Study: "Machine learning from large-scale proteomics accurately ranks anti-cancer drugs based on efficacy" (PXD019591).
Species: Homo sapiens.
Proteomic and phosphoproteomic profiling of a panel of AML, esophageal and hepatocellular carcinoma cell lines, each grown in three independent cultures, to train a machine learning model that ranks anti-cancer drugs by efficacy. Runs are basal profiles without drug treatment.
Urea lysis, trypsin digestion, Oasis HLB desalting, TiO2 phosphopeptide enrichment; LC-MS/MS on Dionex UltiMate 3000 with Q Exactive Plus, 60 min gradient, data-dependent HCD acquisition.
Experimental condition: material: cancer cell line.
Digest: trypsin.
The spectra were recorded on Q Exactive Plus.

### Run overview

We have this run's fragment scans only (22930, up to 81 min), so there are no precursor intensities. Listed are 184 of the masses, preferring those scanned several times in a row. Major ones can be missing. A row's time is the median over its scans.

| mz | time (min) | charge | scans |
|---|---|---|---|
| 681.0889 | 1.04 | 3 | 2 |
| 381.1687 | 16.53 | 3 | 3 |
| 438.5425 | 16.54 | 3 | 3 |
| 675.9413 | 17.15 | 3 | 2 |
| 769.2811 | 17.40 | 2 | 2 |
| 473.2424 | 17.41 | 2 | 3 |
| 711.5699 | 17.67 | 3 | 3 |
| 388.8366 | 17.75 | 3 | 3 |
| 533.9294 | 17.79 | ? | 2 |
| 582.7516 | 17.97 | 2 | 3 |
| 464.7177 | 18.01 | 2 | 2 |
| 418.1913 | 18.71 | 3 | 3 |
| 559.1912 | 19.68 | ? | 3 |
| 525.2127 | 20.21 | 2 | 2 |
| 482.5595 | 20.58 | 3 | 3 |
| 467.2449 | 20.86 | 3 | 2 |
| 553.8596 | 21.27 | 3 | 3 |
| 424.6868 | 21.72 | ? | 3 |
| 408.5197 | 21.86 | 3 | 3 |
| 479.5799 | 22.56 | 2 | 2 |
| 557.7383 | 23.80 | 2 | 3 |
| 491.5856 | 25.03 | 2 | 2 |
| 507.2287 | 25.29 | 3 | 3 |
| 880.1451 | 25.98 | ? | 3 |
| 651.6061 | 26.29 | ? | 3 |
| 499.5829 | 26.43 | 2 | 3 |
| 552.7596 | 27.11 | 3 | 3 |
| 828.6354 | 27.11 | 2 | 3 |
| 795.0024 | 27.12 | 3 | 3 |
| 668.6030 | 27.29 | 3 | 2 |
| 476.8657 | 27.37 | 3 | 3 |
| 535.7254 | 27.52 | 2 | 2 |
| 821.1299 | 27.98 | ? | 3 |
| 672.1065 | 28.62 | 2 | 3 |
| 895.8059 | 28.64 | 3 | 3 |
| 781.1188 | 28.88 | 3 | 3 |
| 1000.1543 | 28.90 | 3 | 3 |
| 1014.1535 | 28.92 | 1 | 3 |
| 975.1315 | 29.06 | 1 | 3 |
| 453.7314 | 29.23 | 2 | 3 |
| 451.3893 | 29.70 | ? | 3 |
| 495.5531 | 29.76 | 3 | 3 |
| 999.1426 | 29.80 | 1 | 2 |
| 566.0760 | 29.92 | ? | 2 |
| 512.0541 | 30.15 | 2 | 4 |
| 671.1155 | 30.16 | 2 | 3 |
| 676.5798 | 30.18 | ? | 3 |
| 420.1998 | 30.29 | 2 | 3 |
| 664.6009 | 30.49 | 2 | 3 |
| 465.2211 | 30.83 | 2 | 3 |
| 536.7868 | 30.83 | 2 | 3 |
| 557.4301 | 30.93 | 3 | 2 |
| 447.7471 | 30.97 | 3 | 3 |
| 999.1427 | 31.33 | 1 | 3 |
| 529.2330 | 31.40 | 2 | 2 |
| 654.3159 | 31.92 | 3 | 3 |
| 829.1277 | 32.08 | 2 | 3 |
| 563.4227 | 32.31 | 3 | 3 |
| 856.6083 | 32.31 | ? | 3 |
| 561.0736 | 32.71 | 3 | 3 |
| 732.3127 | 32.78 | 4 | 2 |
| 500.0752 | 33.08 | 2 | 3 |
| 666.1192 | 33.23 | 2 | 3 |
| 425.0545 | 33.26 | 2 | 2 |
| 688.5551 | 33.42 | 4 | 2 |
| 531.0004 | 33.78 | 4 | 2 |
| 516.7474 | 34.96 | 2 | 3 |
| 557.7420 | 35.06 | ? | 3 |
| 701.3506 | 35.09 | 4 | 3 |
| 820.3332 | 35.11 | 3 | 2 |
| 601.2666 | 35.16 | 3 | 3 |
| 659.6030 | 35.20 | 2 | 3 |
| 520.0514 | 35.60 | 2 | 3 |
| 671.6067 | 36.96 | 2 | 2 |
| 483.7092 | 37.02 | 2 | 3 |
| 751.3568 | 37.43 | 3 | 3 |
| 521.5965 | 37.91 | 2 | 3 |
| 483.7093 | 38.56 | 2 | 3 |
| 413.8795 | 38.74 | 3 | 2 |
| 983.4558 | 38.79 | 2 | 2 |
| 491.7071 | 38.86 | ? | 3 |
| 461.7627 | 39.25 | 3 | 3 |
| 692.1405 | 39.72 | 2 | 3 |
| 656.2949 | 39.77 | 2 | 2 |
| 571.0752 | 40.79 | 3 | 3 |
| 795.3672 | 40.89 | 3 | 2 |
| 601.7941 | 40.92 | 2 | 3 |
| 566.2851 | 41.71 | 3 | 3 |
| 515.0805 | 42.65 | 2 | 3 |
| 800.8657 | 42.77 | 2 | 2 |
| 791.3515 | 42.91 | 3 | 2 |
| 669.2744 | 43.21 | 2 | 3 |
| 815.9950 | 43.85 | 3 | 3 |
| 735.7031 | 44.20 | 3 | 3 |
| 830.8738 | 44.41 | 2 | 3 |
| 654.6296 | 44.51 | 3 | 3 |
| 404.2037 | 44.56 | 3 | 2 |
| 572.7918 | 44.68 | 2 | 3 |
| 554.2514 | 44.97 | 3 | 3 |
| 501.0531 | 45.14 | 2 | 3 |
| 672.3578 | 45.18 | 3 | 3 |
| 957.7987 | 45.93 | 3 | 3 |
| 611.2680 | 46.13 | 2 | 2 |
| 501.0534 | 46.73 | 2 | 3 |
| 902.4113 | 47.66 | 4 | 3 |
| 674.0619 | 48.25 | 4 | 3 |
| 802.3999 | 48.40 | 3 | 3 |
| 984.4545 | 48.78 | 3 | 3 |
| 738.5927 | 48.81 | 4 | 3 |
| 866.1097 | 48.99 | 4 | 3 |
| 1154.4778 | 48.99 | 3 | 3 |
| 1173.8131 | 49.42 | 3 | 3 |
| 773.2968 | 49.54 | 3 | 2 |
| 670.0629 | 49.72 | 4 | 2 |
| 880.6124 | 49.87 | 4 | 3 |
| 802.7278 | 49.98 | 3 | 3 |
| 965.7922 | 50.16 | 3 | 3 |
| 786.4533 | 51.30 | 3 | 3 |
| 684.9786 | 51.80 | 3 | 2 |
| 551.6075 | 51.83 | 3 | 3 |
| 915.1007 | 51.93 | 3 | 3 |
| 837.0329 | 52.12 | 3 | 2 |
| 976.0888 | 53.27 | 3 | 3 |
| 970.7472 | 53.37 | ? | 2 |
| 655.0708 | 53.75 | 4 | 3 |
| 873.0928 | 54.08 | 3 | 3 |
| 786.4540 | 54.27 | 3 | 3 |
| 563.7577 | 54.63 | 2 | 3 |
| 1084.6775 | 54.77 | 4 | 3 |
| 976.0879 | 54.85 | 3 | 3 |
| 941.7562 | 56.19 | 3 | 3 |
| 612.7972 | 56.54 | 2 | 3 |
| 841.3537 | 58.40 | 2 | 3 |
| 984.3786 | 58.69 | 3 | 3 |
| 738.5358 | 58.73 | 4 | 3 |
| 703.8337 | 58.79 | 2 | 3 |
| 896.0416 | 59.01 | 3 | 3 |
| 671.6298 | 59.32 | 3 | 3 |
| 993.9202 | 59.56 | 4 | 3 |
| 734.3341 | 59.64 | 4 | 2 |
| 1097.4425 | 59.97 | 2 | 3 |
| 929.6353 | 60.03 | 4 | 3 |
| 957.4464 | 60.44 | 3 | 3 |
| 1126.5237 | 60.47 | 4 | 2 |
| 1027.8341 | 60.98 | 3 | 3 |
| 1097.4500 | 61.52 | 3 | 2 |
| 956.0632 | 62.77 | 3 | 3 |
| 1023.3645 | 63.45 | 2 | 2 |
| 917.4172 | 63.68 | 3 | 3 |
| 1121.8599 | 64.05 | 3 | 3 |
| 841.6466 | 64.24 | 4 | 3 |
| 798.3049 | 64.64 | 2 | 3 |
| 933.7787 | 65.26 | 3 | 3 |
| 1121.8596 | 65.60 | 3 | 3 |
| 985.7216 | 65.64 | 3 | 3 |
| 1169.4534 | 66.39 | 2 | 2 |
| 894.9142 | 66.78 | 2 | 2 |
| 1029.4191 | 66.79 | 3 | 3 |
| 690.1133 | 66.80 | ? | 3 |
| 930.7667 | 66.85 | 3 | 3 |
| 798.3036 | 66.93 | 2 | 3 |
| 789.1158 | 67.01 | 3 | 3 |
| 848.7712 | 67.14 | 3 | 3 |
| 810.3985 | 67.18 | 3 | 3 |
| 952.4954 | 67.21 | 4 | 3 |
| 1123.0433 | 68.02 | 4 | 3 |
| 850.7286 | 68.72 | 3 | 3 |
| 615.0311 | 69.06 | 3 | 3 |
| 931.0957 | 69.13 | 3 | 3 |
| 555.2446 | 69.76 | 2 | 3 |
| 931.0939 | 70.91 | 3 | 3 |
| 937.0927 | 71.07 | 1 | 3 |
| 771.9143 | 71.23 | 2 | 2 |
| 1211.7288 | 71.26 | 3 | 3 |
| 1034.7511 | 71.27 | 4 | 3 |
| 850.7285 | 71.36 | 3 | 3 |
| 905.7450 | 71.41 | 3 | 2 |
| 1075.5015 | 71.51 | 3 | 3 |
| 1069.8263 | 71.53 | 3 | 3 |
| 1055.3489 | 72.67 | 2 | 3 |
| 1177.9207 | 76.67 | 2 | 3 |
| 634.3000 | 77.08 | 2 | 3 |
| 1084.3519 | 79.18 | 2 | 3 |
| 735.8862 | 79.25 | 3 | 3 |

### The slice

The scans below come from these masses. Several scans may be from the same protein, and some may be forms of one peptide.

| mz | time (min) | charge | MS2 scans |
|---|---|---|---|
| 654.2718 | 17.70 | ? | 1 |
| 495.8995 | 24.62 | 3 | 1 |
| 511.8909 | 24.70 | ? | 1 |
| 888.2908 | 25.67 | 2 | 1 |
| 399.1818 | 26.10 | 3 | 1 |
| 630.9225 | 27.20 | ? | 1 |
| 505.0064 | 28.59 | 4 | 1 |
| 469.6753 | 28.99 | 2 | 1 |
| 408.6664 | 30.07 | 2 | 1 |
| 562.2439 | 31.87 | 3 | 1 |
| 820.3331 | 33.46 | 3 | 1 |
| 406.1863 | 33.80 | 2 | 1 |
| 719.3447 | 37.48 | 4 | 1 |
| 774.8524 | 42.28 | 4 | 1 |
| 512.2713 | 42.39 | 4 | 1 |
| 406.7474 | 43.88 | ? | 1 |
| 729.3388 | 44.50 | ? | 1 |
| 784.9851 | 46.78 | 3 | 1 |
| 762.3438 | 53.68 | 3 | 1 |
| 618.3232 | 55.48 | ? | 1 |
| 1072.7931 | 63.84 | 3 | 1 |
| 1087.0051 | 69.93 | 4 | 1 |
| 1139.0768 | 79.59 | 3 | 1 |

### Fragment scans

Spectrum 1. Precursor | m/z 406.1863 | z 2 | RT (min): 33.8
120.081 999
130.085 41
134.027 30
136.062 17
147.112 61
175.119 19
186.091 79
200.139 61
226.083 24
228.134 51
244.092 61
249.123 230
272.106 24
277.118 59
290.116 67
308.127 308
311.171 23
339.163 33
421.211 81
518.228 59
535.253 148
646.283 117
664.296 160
Identified fragments: 120.08 imm. F; 664.30 y(6); 646.28 y(6)-H2O; 147.11 y(1); 518.23 b(5); 277.12 y(2)-NH3; 130.09 y(1)-NH3
Best match: FSDAPM[Oxidation]K, toss-up

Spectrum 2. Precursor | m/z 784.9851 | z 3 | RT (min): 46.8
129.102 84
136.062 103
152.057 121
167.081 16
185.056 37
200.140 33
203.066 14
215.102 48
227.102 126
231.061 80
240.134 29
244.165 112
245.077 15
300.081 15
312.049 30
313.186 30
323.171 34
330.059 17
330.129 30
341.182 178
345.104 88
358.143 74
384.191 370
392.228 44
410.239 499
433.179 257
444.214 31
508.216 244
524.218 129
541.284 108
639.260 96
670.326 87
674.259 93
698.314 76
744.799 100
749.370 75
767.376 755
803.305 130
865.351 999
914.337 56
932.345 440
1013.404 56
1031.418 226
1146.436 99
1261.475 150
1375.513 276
Identified fragments: 865.35 y(7); 767.38 y(7)-H3PO4; 410.24 y(4)-H3PO4; 932.35 b(8); 384.19 y(7)-H3PO4 2+; 1375.51 b(12); 433.18 y(7) 2+; 508.22 y(4); 1031.42 b(9); 1261.48 b(11); 803.31 b(7); 227.10 int PE; 244.17 y(2); 541.28 y(5)-H3PO4; 744.80 b(13) 2+; 1146.44 b(10); 639.26 y(5); 674.26 b(6); 345.10 int DDN; 670.33 y(6)-H3PO4; 129.10 y(1)-H2O; 231.06 int DD; 358.14 int PEM; 1013.40 b(9)-H2O; 914.34 b(8)-H2O; 215.10 int VD; 444.21 b(4); 330.13 int VDD; 313.19 y(3)-H3PO4; 240.13 b(2)-H2O; 245.08 int DE; 203.07 int DD-CO
Best match: KEADDDEEVDDNIPEMPS[Phospho]PK, near certain

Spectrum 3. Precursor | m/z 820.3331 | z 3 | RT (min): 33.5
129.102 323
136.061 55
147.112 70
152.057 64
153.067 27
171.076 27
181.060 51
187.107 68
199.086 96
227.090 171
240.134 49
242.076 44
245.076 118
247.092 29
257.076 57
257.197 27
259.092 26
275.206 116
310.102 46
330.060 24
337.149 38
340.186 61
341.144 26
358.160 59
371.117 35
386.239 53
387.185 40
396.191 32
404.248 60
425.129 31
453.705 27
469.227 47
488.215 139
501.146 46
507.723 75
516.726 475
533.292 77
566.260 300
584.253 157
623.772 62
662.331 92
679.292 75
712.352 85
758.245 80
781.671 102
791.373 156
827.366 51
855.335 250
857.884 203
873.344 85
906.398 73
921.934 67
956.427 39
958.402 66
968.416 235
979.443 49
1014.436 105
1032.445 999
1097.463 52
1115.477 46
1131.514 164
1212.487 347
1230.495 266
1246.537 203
Identified fragments: none
Best match: none found

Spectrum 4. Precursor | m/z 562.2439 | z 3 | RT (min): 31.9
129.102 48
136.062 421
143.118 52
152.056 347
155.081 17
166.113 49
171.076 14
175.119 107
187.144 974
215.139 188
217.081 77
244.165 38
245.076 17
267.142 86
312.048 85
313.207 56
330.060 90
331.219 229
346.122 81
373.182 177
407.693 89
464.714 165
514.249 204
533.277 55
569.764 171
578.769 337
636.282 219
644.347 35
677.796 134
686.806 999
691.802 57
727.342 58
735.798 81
Identified fragments: 686.81 y(12)-H3PO4 2+; 187.14 a(2); 578.77 y(10)-H3PO4 2+; 331.22 y(2); 636.28 y(11)-H3PO4 2+; 514.25 y(9)-H3PO4 2+; 215.14 b(2); 373.18 y(6) 2+; 464.71 y(8)-H3PO4 2+; 175.12 y(1); 407.69 y(7)-H3PO4 2+; 267.14 y(4) 2+; 735.80 y(12) 2+; 346.12 int TDE; 217.08 int TD; 727.34 y(6)-H2O; 313.21 y(2)-H2O; 533.28 y(4); 166.11 y(2) 2+; 245.08 int DE
Best match: TLTDEVNS[Phospho]PDSDRR, near certain

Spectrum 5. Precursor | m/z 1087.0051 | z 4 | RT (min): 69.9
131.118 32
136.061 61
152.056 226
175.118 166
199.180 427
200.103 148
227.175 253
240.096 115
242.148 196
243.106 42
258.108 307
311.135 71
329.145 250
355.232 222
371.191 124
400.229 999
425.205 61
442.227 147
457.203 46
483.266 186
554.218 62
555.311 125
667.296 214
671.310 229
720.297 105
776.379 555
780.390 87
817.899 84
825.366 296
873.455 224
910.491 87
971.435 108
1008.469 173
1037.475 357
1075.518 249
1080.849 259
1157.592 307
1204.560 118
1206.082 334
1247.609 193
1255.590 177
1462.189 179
Identified fragments: 400.23 y(3); 776.38 y(14)-H3PO4 2+; 199.18 a(2); 1037.48 y(19)-H3PO4 2+; 258.11 int QE; 825.37 y(14) 2+; 227.18 b(2); 329.15 int QEA; 1075.52 y(10)-H3PO4; 671.31 y(12)-H3PO4 2+; 873.46 y(8)-H3PO4; 355.23 b(3); 242.15 int LQ; 483.27 y(4)-H3PO4; 175.12 y(1); 200.10 int AQ; 442.23 int LQEA; 555.31 b(5); 371.19 int LQE; 1204.56 y(11)-H3PO4; 240.10 int QE-H2O; 971.44 y(8); 720.30 y(12) 2+; 780.39 b(7)-NH3; 910.49 b(8); 311.14 int QEA-H2O; 457.20 int QEAQ; 243.11 int QN
Best match: ILQEAQNLMALTNVDT[Phospho]PLKGGLNT[Phospho]PLHESDFSGVT[Phospho]PQR, toss-up or ILQEAQNLMALT[Phospho]NVDTPLKGGLNT[Phospho]PLHESDFSGVT[Phospho]PQR, long shot or ILQEAQNLMALT[Phospho]NVDT[Phospho]PLKGGLNTPLHESDFSGVT[Phospho]PQR, long shot

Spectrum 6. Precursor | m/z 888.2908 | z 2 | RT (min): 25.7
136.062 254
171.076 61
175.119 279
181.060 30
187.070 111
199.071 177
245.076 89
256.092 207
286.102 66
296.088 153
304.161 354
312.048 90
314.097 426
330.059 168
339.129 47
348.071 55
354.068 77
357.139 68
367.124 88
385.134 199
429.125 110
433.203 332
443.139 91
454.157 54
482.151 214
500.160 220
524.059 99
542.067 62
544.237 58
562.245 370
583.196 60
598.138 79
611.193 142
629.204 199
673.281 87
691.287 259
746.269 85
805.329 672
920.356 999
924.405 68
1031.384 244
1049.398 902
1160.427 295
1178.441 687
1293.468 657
Identified fragments: 920.36 y(7); 1049.40 y(8); 1178.44 y(9); 805.33 y(6); 1293.47 y(10); 562.25 y(4); 304.16 y(2); 433.20 y(3); 1160.43 y(9)-H2O; 175.12 y(1); 691.29 y(5); 1031.38 y(8)-H2O; 500.16 b(5)-H3PO4; 256.09 b(3)-H3PO4; 385.13 b(4)-H3PO4; 629.20 b(6)-H3PO4; 187.07 b(2); 245.08 int ED; 673.28 y(5)-H2O; 746.27 y(12)-H3PO4 2+; 598.14 b(5); 354.07 b(3); 544.24 y(4)-H2O
Best match: ADS[Phospho]EDEEDNEEEER, near certain

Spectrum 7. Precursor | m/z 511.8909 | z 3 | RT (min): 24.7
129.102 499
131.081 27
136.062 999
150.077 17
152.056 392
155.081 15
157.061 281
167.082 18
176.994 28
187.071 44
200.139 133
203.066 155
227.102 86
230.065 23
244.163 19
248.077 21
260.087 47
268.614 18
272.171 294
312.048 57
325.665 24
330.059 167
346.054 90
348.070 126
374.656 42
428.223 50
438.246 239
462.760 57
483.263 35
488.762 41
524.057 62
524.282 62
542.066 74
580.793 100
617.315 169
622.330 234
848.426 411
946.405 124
Identified fragments: 848.43 y(8)-H3PO4; 272.17 y(2); 438.25 y(4)-H3PO4; 622.33 y(6)-H3PO4; 617.32 y(12)-H3PO4 2+; 203.07 b(2); 946.41 y(8); 524.28 y(10)-H3PO4 2+; 260.09 b(3); 488.76 y(9)-H3PO4 2+; 268.61 y(4) 2+
Best match: SDGEAKPEPSPS[Phospho]PR, near certain

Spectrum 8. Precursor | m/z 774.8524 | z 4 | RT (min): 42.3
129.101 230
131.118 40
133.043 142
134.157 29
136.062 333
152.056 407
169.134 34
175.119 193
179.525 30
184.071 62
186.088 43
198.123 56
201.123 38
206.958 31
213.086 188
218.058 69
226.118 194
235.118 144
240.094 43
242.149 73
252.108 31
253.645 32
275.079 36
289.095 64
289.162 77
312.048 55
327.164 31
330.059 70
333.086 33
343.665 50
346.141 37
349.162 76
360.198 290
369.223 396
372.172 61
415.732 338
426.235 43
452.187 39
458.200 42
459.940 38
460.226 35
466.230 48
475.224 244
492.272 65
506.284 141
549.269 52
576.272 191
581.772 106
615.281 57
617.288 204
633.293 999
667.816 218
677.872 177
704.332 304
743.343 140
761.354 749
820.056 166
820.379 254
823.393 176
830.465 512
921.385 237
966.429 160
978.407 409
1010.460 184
Identified fragments: 633.29 y(6); 761.35 y(8); 978.41 y(10); 704.33 y(7); 360.20 y(3); 475.22 y(4); 921.39 y(9); 175.12 y(1); 576.27 y(5); 1010.46 b(19) 2+; 966.43 b(18)-NH3 2+; 235.12 int PH; 133.04 imm. C(cam); 743.34 y(8)-H2O; 289.16 y(2); 349.16 int PHN; 218.06 int GC[Carbamidomethyl]; 289.10 int C[Carbamidomethyl]GA; 372.17 y(8)-H2O 2+; 615.28 y(6)-H2O; 198.12 b(2)-H3PO4; 343.67 y(7)-H2O 2+; 186.09 int AN; 458.20 y(4)-NH3; 452.19 y(9)-H2O 2+; 201.12 int VT; 275.08 int GC[Carbamidomethyl]G; 252.11 int HN
Best match: S[Phospho]KSFEQVSGVTVPHNPSSAVGC[Carbamidomethyl]GAGTDANR, likely or SKS[Phospho]FEQVSGVTVPHNPSSAVGC[Carbamidomethyl]GAGTDANR, long shot or SKSFEQVS[Phospho]GVTVPHNPSSAVGC[Carbamidomethyl]GAGTDANR, long shot

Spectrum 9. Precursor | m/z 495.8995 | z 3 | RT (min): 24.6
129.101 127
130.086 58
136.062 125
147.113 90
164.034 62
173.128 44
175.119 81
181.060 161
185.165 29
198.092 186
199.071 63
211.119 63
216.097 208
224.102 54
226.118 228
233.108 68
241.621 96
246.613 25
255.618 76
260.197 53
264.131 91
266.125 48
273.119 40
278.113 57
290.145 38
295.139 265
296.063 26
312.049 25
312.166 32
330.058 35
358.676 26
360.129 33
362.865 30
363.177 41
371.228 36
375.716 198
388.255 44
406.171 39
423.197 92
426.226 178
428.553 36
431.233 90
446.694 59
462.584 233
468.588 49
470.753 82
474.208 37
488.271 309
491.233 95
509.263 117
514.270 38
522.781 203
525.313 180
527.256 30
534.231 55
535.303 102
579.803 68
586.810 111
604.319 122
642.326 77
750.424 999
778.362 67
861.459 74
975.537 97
Identified fragments: 750.42 y(6); 488.27 y(8) 2+; 226.12 int PQ; 216.10 b(2); 522.78 y(9)-H3PO4 2+; 375.72 y(6) 2+; 525.31 y(4); 129.10 y(1)-H2O; 604.32 int PQHQL; 586.81 y(11)-H3PO4 2+; 975.54 y(8); 491.23 int QPQH; 147.11 y(1); 431.23 y(7)-NH3 2+; 861.46 y(7)-NH3; 199.07 b(2)-NH3; 130.09 y(1)-NH3; 260.20 y(2); 266.13 int QH; 388.26 y(3); 363.18 int PQH; 273.12 b(3); 371.23 y(3)-NH3; 296.06 int GAS[Phospho]
Best match: SQGAS[Phospho]PQPQHQLK, near certain

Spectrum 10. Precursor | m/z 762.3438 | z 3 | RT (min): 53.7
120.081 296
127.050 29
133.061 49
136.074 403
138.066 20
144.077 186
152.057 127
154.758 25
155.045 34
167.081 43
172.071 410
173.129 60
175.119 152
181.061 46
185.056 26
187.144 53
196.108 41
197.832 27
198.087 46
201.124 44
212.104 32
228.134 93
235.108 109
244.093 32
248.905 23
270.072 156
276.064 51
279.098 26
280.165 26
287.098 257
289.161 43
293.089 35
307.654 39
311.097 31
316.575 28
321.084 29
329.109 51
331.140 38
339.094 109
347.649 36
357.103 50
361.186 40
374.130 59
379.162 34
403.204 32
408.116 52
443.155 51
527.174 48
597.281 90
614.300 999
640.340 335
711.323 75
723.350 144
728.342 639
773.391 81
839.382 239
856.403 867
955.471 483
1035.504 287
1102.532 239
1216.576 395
Identified fragments: none
Best match: none found

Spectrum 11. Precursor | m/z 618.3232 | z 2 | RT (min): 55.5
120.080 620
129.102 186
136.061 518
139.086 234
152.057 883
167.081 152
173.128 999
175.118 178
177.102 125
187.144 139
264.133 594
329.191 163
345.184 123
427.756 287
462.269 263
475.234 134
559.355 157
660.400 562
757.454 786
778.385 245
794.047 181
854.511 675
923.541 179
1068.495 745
Identified fragments: 757.45 y(7); 854.51 y(8); 660.40 y(6); 427.76 y(8) 2+; 462.27 y(9)-H3PO4 2+; 175.12 y(1); 559.36 y(5); 187.14 a(2)
Best match: TIS[Phospho]PPTLGTLR, near certain

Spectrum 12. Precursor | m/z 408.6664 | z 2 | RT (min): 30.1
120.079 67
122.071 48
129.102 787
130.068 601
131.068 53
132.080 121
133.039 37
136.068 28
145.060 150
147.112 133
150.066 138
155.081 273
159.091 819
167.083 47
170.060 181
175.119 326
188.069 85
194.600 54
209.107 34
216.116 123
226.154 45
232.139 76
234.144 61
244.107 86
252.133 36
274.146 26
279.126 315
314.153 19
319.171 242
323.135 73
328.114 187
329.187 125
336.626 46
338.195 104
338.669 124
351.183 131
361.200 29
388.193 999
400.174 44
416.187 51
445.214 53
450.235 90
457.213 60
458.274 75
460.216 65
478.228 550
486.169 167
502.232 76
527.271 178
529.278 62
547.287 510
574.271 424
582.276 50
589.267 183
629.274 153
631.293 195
Identified fragments: 388.19 y(4)-H3PO4; 175.12 y(1); 319.17 y(3); 486.17 y(4); 244.11 b(5)-H3PO4 2+; 232.14 y(2); 194.60 y(4)-H3PO4 2+
Best match: KDSS[Phospho]SGR, very likely

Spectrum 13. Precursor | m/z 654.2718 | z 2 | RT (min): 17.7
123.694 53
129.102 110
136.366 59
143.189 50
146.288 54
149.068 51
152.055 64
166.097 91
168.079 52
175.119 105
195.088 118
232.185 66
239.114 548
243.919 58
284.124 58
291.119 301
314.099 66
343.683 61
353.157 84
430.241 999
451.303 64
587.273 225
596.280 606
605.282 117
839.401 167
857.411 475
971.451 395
Identified fragments: 430.24 y(4); 239.11 b(2); 857.41 y(9)-H3PO4; 971.45 y(10)-H3PO4; 605.28 parent-H3PO4 2+; 175.12 y(1); 353.16 b(3)
Best match: HTNPSSSS[Phospho]PGTR, toss-up or HTNPS[Phospho]SSSPGTR, long shot or HTNPSS[Phospho]SSPGTR, long shot or HTNPSSS[Phospho]SPGTR, long shot

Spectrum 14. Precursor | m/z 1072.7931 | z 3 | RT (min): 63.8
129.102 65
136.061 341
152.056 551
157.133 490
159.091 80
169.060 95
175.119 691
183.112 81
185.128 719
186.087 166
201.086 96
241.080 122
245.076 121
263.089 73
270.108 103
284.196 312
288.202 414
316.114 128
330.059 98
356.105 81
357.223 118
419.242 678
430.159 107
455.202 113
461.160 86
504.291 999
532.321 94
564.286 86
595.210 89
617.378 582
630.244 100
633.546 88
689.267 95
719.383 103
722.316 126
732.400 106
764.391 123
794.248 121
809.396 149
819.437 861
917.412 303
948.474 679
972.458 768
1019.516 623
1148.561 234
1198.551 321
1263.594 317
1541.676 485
Identified fragments: 504.29 y(4)-H3PO4; 819.44 y(7)-H3PO4; 972.46 b(8); 185.13 b(2); 175.12 y(1); 948.47 y(8)-H3PO4; 1019.52 y(9)-H3PO4; 617.38 y(5)-H3PO4; 157.13 a(2); 288.20 y(2); 1198.55 b(10); 1263.59 y(11)-H3PO4; 284.20 b(3); 917.41 y(7); 1148.56 y(10)-H3PO4; 186.09 int GQ; 809.40 b(7); 316.11 int DEA; 245.08 int ED; 357.22 y(3)-H3PO4; 455.20 y(3); 430.16 int GQED; 732.40 y(6)-H3PO4; 201.09 int EA; 461.16 int C[Carbamidomethyl]HY
Best match: ALVLDC[Carbamidomethyl]HYPEDEVGQEDEAESDIFS[Phospho]IR, near certain

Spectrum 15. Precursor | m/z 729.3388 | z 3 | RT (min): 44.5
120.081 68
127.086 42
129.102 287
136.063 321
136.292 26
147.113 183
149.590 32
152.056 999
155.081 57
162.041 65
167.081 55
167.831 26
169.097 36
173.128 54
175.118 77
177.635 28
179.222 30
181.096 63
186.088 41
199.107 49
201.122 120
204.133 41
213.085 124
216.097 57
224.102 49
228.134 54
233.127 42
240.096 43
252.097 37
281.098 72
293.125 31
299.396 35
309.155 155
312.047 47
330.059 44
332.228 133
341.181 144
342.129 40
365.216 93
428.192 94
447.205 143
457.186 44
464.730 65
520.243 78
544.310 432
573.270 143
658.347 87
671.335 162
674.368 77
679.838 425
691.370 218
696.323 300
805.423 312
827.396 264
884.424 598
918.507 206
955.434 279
Identified fragments: 544.31 y(5); 805.42 y(7); 696.32 b(7)-H3PO4; 129.10 y(1)-H2O; 691.37 y(6); 918.51 y(8); 147.11 y(1); 309.16 b(3)-H3PO4; 341.18 int PDK; 332.23 y(3); 120.08 imm. F; 181.10 b(2)-H3PO4; 204.13 y(2)
Best match: T[Phospho]PQQTSASQQMLNFPDKGK, toss-up or TPQQTSAS[Phospho]QQMLNFPDKGK, long shot or TPQQTS[Phospho]ASQQMLNFPDKGK, long shot or TPQQT[Phospho]SASQQMLNFPDKGK, long shot

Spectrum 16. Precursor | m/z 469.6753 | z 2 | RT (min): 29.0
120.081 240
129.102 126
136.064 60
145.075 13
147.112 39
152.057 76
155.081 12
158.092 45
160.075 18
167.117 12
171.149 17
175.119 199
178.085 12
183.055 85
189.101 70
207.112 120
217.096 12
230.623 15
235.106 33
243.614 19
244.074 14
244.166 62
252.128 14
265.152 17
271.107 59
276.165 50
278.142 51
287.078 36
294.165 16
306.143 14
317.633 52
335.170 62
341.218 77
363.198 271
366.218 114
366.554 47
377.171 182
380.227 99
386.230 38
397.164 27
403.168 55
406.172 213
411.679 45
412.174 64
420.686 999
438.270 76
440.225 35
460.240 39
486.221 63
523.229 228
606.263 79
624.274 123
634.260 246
Identified fragments: 420.69 parent-H3PO4 2+; 363.20 y(3); 120.08 imm. F; 523.23 y(4); 175.12 y(1); 377.17 y(6)-H2O 2+; 624.27 y(5); 606.26 y(5)-H2O; 276.17 y(2); 158.09 y(1)-NH3; 287.08 a(2); 217.10 b(2)-H3PO4
Best match: S[Phospho]FTC[Carbamidomethyl]STR, very likely or SFT[Phospho]C[Carbamidomethyl]STR, long shot

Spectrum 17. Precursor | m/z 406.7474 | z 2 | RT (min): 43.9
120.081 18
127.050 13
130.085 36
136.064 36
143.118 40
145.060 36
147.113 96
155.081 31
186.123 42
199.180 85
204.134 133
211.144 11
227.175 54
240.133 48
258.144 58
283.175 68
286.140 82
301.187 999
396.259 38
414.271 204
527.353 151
Identified fragments: 414.27 y(4); 527.35 y(5); 147.11 y(1); 286.14 b(3); 258.14 a(3); 143.12 a(2); 396.26 y(4)-H2O; 130.09 y(1)-NH3
Best match: AVDIPGLK, likely

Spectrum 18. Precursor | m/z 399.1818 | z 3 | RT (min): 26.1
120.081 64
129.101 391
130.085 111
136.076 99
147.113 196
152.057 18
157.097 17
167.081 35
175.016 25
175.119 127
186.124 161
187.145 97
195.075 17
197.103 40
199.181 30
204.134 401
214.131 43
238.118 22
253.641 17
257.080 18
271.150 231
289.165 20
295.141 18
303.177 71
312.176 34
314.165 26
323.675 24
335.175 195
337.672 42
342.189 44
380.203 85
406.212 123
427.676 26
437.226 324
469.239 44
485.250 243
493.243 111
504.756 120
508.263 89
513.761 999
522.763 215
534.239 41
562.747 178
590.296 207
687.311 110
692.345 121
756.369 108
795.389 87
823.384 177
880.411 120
Identified fragments: 513.76 y(11)-H3PO4 2+; 204.13 y(2); 129.10 y(1)-H2O; 485.25 y(10)-H3PO4 2+; 271.15 int GGR; 590.30 y(6); 147.11 y(1); 335.18 y(3); 562.75 y(11) 2+; 186.12 y(2)-H2O; 406.21 y(4); 692.35 b(8)-H3PO4; 130.09 y(1)-NH3; 493.24 y(5); 756.37 y(8)-H3PO4; 508.26 b(6)-H3PO4; 342.19 b(4); 214.13 int GR; 534.24 y(10) 2+; 427.68 y(8) 2+; 238.12 y(5)-H2O 2+
Best match: AGGRPS[Phospho]PSAMGK, near certain

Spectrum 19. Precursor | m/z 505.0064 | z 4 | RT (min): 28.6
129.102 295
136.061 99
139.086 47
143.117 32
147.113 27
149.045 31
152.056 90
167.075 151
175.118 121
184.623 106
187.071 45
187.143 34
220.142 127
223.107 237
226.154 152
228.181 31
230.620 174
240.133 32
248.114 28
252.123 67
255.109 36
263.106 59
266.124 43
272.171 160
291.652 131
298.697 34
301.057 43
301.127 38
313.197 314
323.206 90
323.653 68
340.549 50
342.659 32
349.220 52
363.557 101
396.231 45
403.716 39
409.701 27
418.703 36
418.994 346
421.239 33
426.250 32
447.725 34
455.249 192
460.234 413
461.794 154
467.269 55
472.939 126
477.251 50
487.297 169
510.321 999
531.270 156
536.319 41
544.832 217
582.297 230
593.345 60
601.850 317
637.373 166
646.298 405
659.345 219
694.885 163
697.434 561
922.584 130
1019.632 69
Identified fragments: 510.32 y(9) 2+; 697.43 y(6); 460.23 b(4); 646.30 b(6); 601.85 y(11)-H3PO4 2+; 313.20 b(3); 582.30 b(6)-CH4SO; 544.83 y(10)-H3PO4 2+; 230.62 b(4) 2+; 487.30 y(4); 637.37 y(12)-H3PO4 2+; 694.89 y(13)-H3PO4 2+; 272.17 y(2); 531.27 b(5); 461.79 y(8) 2+; 226.15 int PK; 922.58 y(8); 175.12 y(1); 323.21 int PPK; 1019.63 y(9); 323.65 b(6) 2+; 467.27 b(5)-CH4SO; 349.22 y(6) 2+; 340.55 y(9) 3+; 187.07 int AD; 228.18 a(2)
Best match: RVGM[Oxidation]ADANS[Phospho]PPKPLSKPR, near certain

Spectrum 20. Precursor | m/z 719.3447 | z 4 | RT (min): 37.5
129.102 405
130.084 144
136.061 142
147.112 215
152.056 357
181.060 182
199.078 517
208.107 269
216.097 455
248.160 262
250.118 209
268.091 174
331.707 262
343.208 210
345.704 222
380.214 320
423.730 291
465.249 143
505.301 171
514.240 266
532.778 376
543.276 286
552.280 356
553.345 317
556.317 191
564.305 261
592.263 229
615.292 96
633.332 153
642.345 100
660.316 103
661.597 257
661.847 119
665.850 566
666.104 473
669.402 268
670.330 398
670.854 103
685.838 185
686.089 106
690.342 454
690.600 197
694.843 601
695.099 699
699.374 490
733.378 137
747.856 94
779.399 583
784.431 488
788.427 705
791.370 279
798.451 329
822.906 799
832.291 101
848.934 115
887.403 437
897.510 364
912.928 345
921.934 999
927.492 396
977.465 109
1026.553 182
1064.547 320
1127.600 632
Identified fragments: 788.43 y(15) 2+; 695.10 parent-H3PO4 4+ isotope; 694.84 parent-H3PO4 4+; 699.37 y(7); 129.10 y(1)-H2O; 927.49 y(9); 532.78 y(10) 2+; 798.45 y(8); 380.21 b(7)-H3PO4 2+; 1064.55 y(10); 553.35 b(5); 423.73 b(8)-H3PO4 2+; 514.24 b(9)-H2O 2+; 248.16 y(2); 345.70 b(6) 2+; 147.11 y(1); 343.21 b(3); 505.30 y(5); 130.08 y(1)-NH3; 642.35 y(6)
Best match: SVRPIHS[Phospho]STSS[Phospho]PTISIHEVGHTGVTK, toss-up or SVRPIHS[Phospho]ST[Phospho]SSPTISIHEVGHTGVTK, long shot or SVRPIHS[Phospho]S[Phospho]TSSPTISIHEVGHTGVTK, long shot or SVRPIHSS[Phospho]TSS[Phospho]PTISIHEVGHTGVTK, long shot

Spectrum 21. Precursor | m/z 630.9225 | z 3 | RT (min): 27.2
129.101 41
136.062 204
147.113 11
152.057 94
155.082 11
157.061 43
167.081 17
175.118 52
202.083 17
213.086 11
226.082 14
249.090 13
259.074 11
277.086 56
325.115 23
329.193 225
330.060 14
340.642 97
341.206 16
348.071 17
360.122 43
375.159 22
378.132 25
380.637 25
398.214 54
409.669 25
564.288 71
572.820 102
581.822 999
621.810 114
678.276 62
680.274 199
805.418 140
Identified fragments: 329.19 y(3); 680.27 y(6); 340.64 y(6) 2+; 678.28 b(6); 277.09 b(2); 398.21 y(4)-H3PO4; 175.12 y(1); 360.12 b(3)-H2O; 378.13 b(3); 249.09 a(2); 213.09 b(2)-CH4SO; 259.07 b(2)-H2O
Best match: M[Oxidation]ETVSNASSSSNPSS[Phospho]PGR, very likely

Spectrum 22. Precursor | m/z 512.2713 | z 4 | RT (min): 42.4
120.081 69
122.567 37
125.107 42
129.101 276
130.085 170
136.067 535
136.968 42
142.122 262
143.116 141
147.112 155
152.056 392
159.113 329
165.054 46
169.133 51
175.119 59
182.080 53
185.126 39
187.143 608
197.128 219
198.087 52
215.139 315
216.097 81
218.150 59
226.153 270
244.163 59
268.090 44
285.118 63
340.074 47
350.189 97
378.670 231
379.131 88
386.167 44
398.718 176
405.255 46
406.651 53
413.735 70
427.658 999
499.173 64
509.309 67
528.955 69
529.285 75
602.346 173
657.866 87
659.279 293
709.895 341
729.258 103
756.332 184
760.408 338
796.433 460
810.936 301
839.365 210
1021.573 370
Identified fragments: 187.14 a(2); 796.43 y(8); 1021.57 y(10); 709.90 y(14)-H3PO4 2+; 760.41 y(15)-H3PO4 2+; 215.14 b(2); 810.94 y(16)-H3PO4 2+; 129.10 y(1)-H2O; 226.15 int PK; 197.13 b(2)-H2O; 398.72 y(8) 2+; 602.35 y(12)-H3PO4 2+; 130.09 y(1)-NH3; 147.11 y(1); 350.19 y(7) 2+; 216.10 int SQ; 218.15 y(2); 198.09 int SQ-H2O
Best match: LTLTTSQS[Phospho]LPKPSSHGLAK, very likely or LTLTTS[Phospho]QSLPKPSSHGLAK, long shot

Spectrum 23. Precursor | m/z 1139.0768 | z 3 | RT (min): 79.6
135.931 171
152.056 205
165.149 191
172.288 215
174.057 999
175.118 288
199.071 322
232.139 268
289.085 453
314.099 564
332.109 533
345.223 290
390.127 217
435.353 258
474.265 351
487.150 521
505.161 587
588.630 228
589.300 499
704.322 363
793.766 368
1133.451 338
Identified fragments: 314.10 int SDE-H2O; 332.11 int SDE; 589.30 y(5); 704.32 y(6); 474.27 y(4); 199.07 b(2)-CH4SO; 345.22 y(3); 175.12 y(1); 232.14 y(2)
Best match: M[Oxidation]DT[Phospho]DLY[Phospho]DEFGN[Deamidated]YIGPELDSDEDDDELGR, long shot or M[Oxidation]DTDLY[Phospho]DEFGNYIGPELDS[Phospho]DEDDDELGR as its M+1 isotope, long shot or M[Oxidation]DT[Phospho]DLYDEFGNYIGPELDS[Phospho]DEDDDELGR as its M+1 isotope, long shot or M[Oxidation]DTDLYDEFGNY[Phospho]IGPELDS[Phospho]DEDDDELGR as its M+1 isotope, long shot

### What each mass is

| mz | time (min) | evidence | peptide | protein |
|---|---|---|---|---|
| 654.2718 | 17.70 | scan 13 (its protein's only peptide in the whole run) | HTNPSSSS[Phospho]PGTR (site uncertain) | TGFBRAP1 (rests on one peptide) |
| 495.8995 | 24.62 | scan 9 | SQGAS[Phospho]PQPQHQLK | CUX1 |
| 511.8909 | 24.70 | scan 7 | SDGEAKPEPSPS[Phospho]PR | DNMT1 |
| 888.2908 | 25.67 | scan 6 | ADS[Phospho]EDEEDNEEEER | RRP12 |
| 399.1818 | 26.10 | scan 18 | AGGRPS[Phospho]PSAMGK | LARP4B |
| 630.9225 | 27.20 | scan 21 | M[Oxidation]ETVSNASSSSNPSS[Phospho]PGR | PDS5B |
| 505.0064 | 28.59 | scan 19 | RVGM[Oxidation]ADANS[Phospho]PPKPLSKPR | DNMT1 |
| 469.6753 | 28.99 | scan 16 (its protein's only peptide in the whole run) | S[Phospho]FTC[Carbamidomethyl]STR (site uncertain) | SENP1 (rests on one peptide) |
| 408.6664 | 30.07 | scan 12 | KDSS[Phospho]SGR | SMARCA4 |
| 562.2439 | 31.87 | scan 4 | TLTDEVNS[Phospho]PDSDRR | SMARCC2 |
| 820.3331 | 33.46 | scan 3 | not assigned | - |
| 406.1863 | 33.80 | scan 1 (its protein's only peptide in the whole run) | FSDAPM[Oxidation]K (only a guess) | WNT11, if the peptide is right (rests on one peptide) |
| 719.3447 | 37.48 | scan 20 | SVRPIHS[Phospho]STSS[Phospho]PTISIHEVGHTGVTK (only a guess) | PHKA2, if the peptide is right |
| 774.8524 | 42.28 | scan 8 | S[Phospho]KSFEQVSGVTVPHNPSSAVGC[Carbamidomethyl]GAGTDANR (site uncertain) | HYCC1 |
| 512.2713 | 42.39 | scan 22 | LTLTTSQS[Phospho]LPKPSSHGLAK (site uncertain) | HYCC1 |
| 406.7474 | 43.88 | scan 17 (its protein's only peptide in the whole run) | AVDIPGLK (uncertain) | TNC, if the peptide is right (rests on one peptide) |
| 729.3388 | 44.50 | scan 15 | T[Phospho]PQQTSASQQMLNFPDKGK (site uncertain) | SMARCC2 |
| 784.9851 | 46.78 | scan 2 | KEADDDEEVDDNIPEMPS[Phospho]PK | DNMT1 |
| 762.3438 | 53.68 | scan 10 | not assigned | - |
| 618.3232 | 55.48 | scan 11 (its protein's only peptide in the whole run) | TIS[Phospho]PPTLGTLR | EXO1 (rests on one peptide) |
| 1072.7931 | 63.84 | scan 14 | ALVLDC[Carbamidomethyl]HYPEDEVGQEDEAESDIFS[Phospho]IR | C1QBP |
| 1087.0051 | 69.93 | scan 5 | ILQEAQNLMALTNVDT[Phospho]PLKGGLNT[Phospho]PLHESDFSGVT[Phospho]PQR (site uncertain) | CDC5L |
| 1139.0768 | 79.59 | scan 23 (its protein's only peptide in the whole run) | M[Oxidation]DT[Phospho]DLY[Phospho]DEFGN[Deamidated]YIGPELDSDEDDDELGR (only a guess) | EFTUD2, if the peptide is right (rests on one peptide) |

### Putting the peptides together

- Scans 2, 7 and 19: 3 peptides of DNA (cytosine-5)-methyltransferase 1 (DNMT1, P26358). These scans cover residues 119-136, 143-156 and 697-716 of its 1616 residues.
- Scans 4 and 15: 2 peptides of SWI/SNF complex subunit SMARCC2 (SMARCC2, Q8TAQ2). These scans cover residues 276-289 and 548-566 of its 1214 residues.
- Scans 8 and 22: 2 peptides of Hyccin (HYCC1, Q9BYI3). These scans cover residues 426-444 and 451-480 of its 521 residues.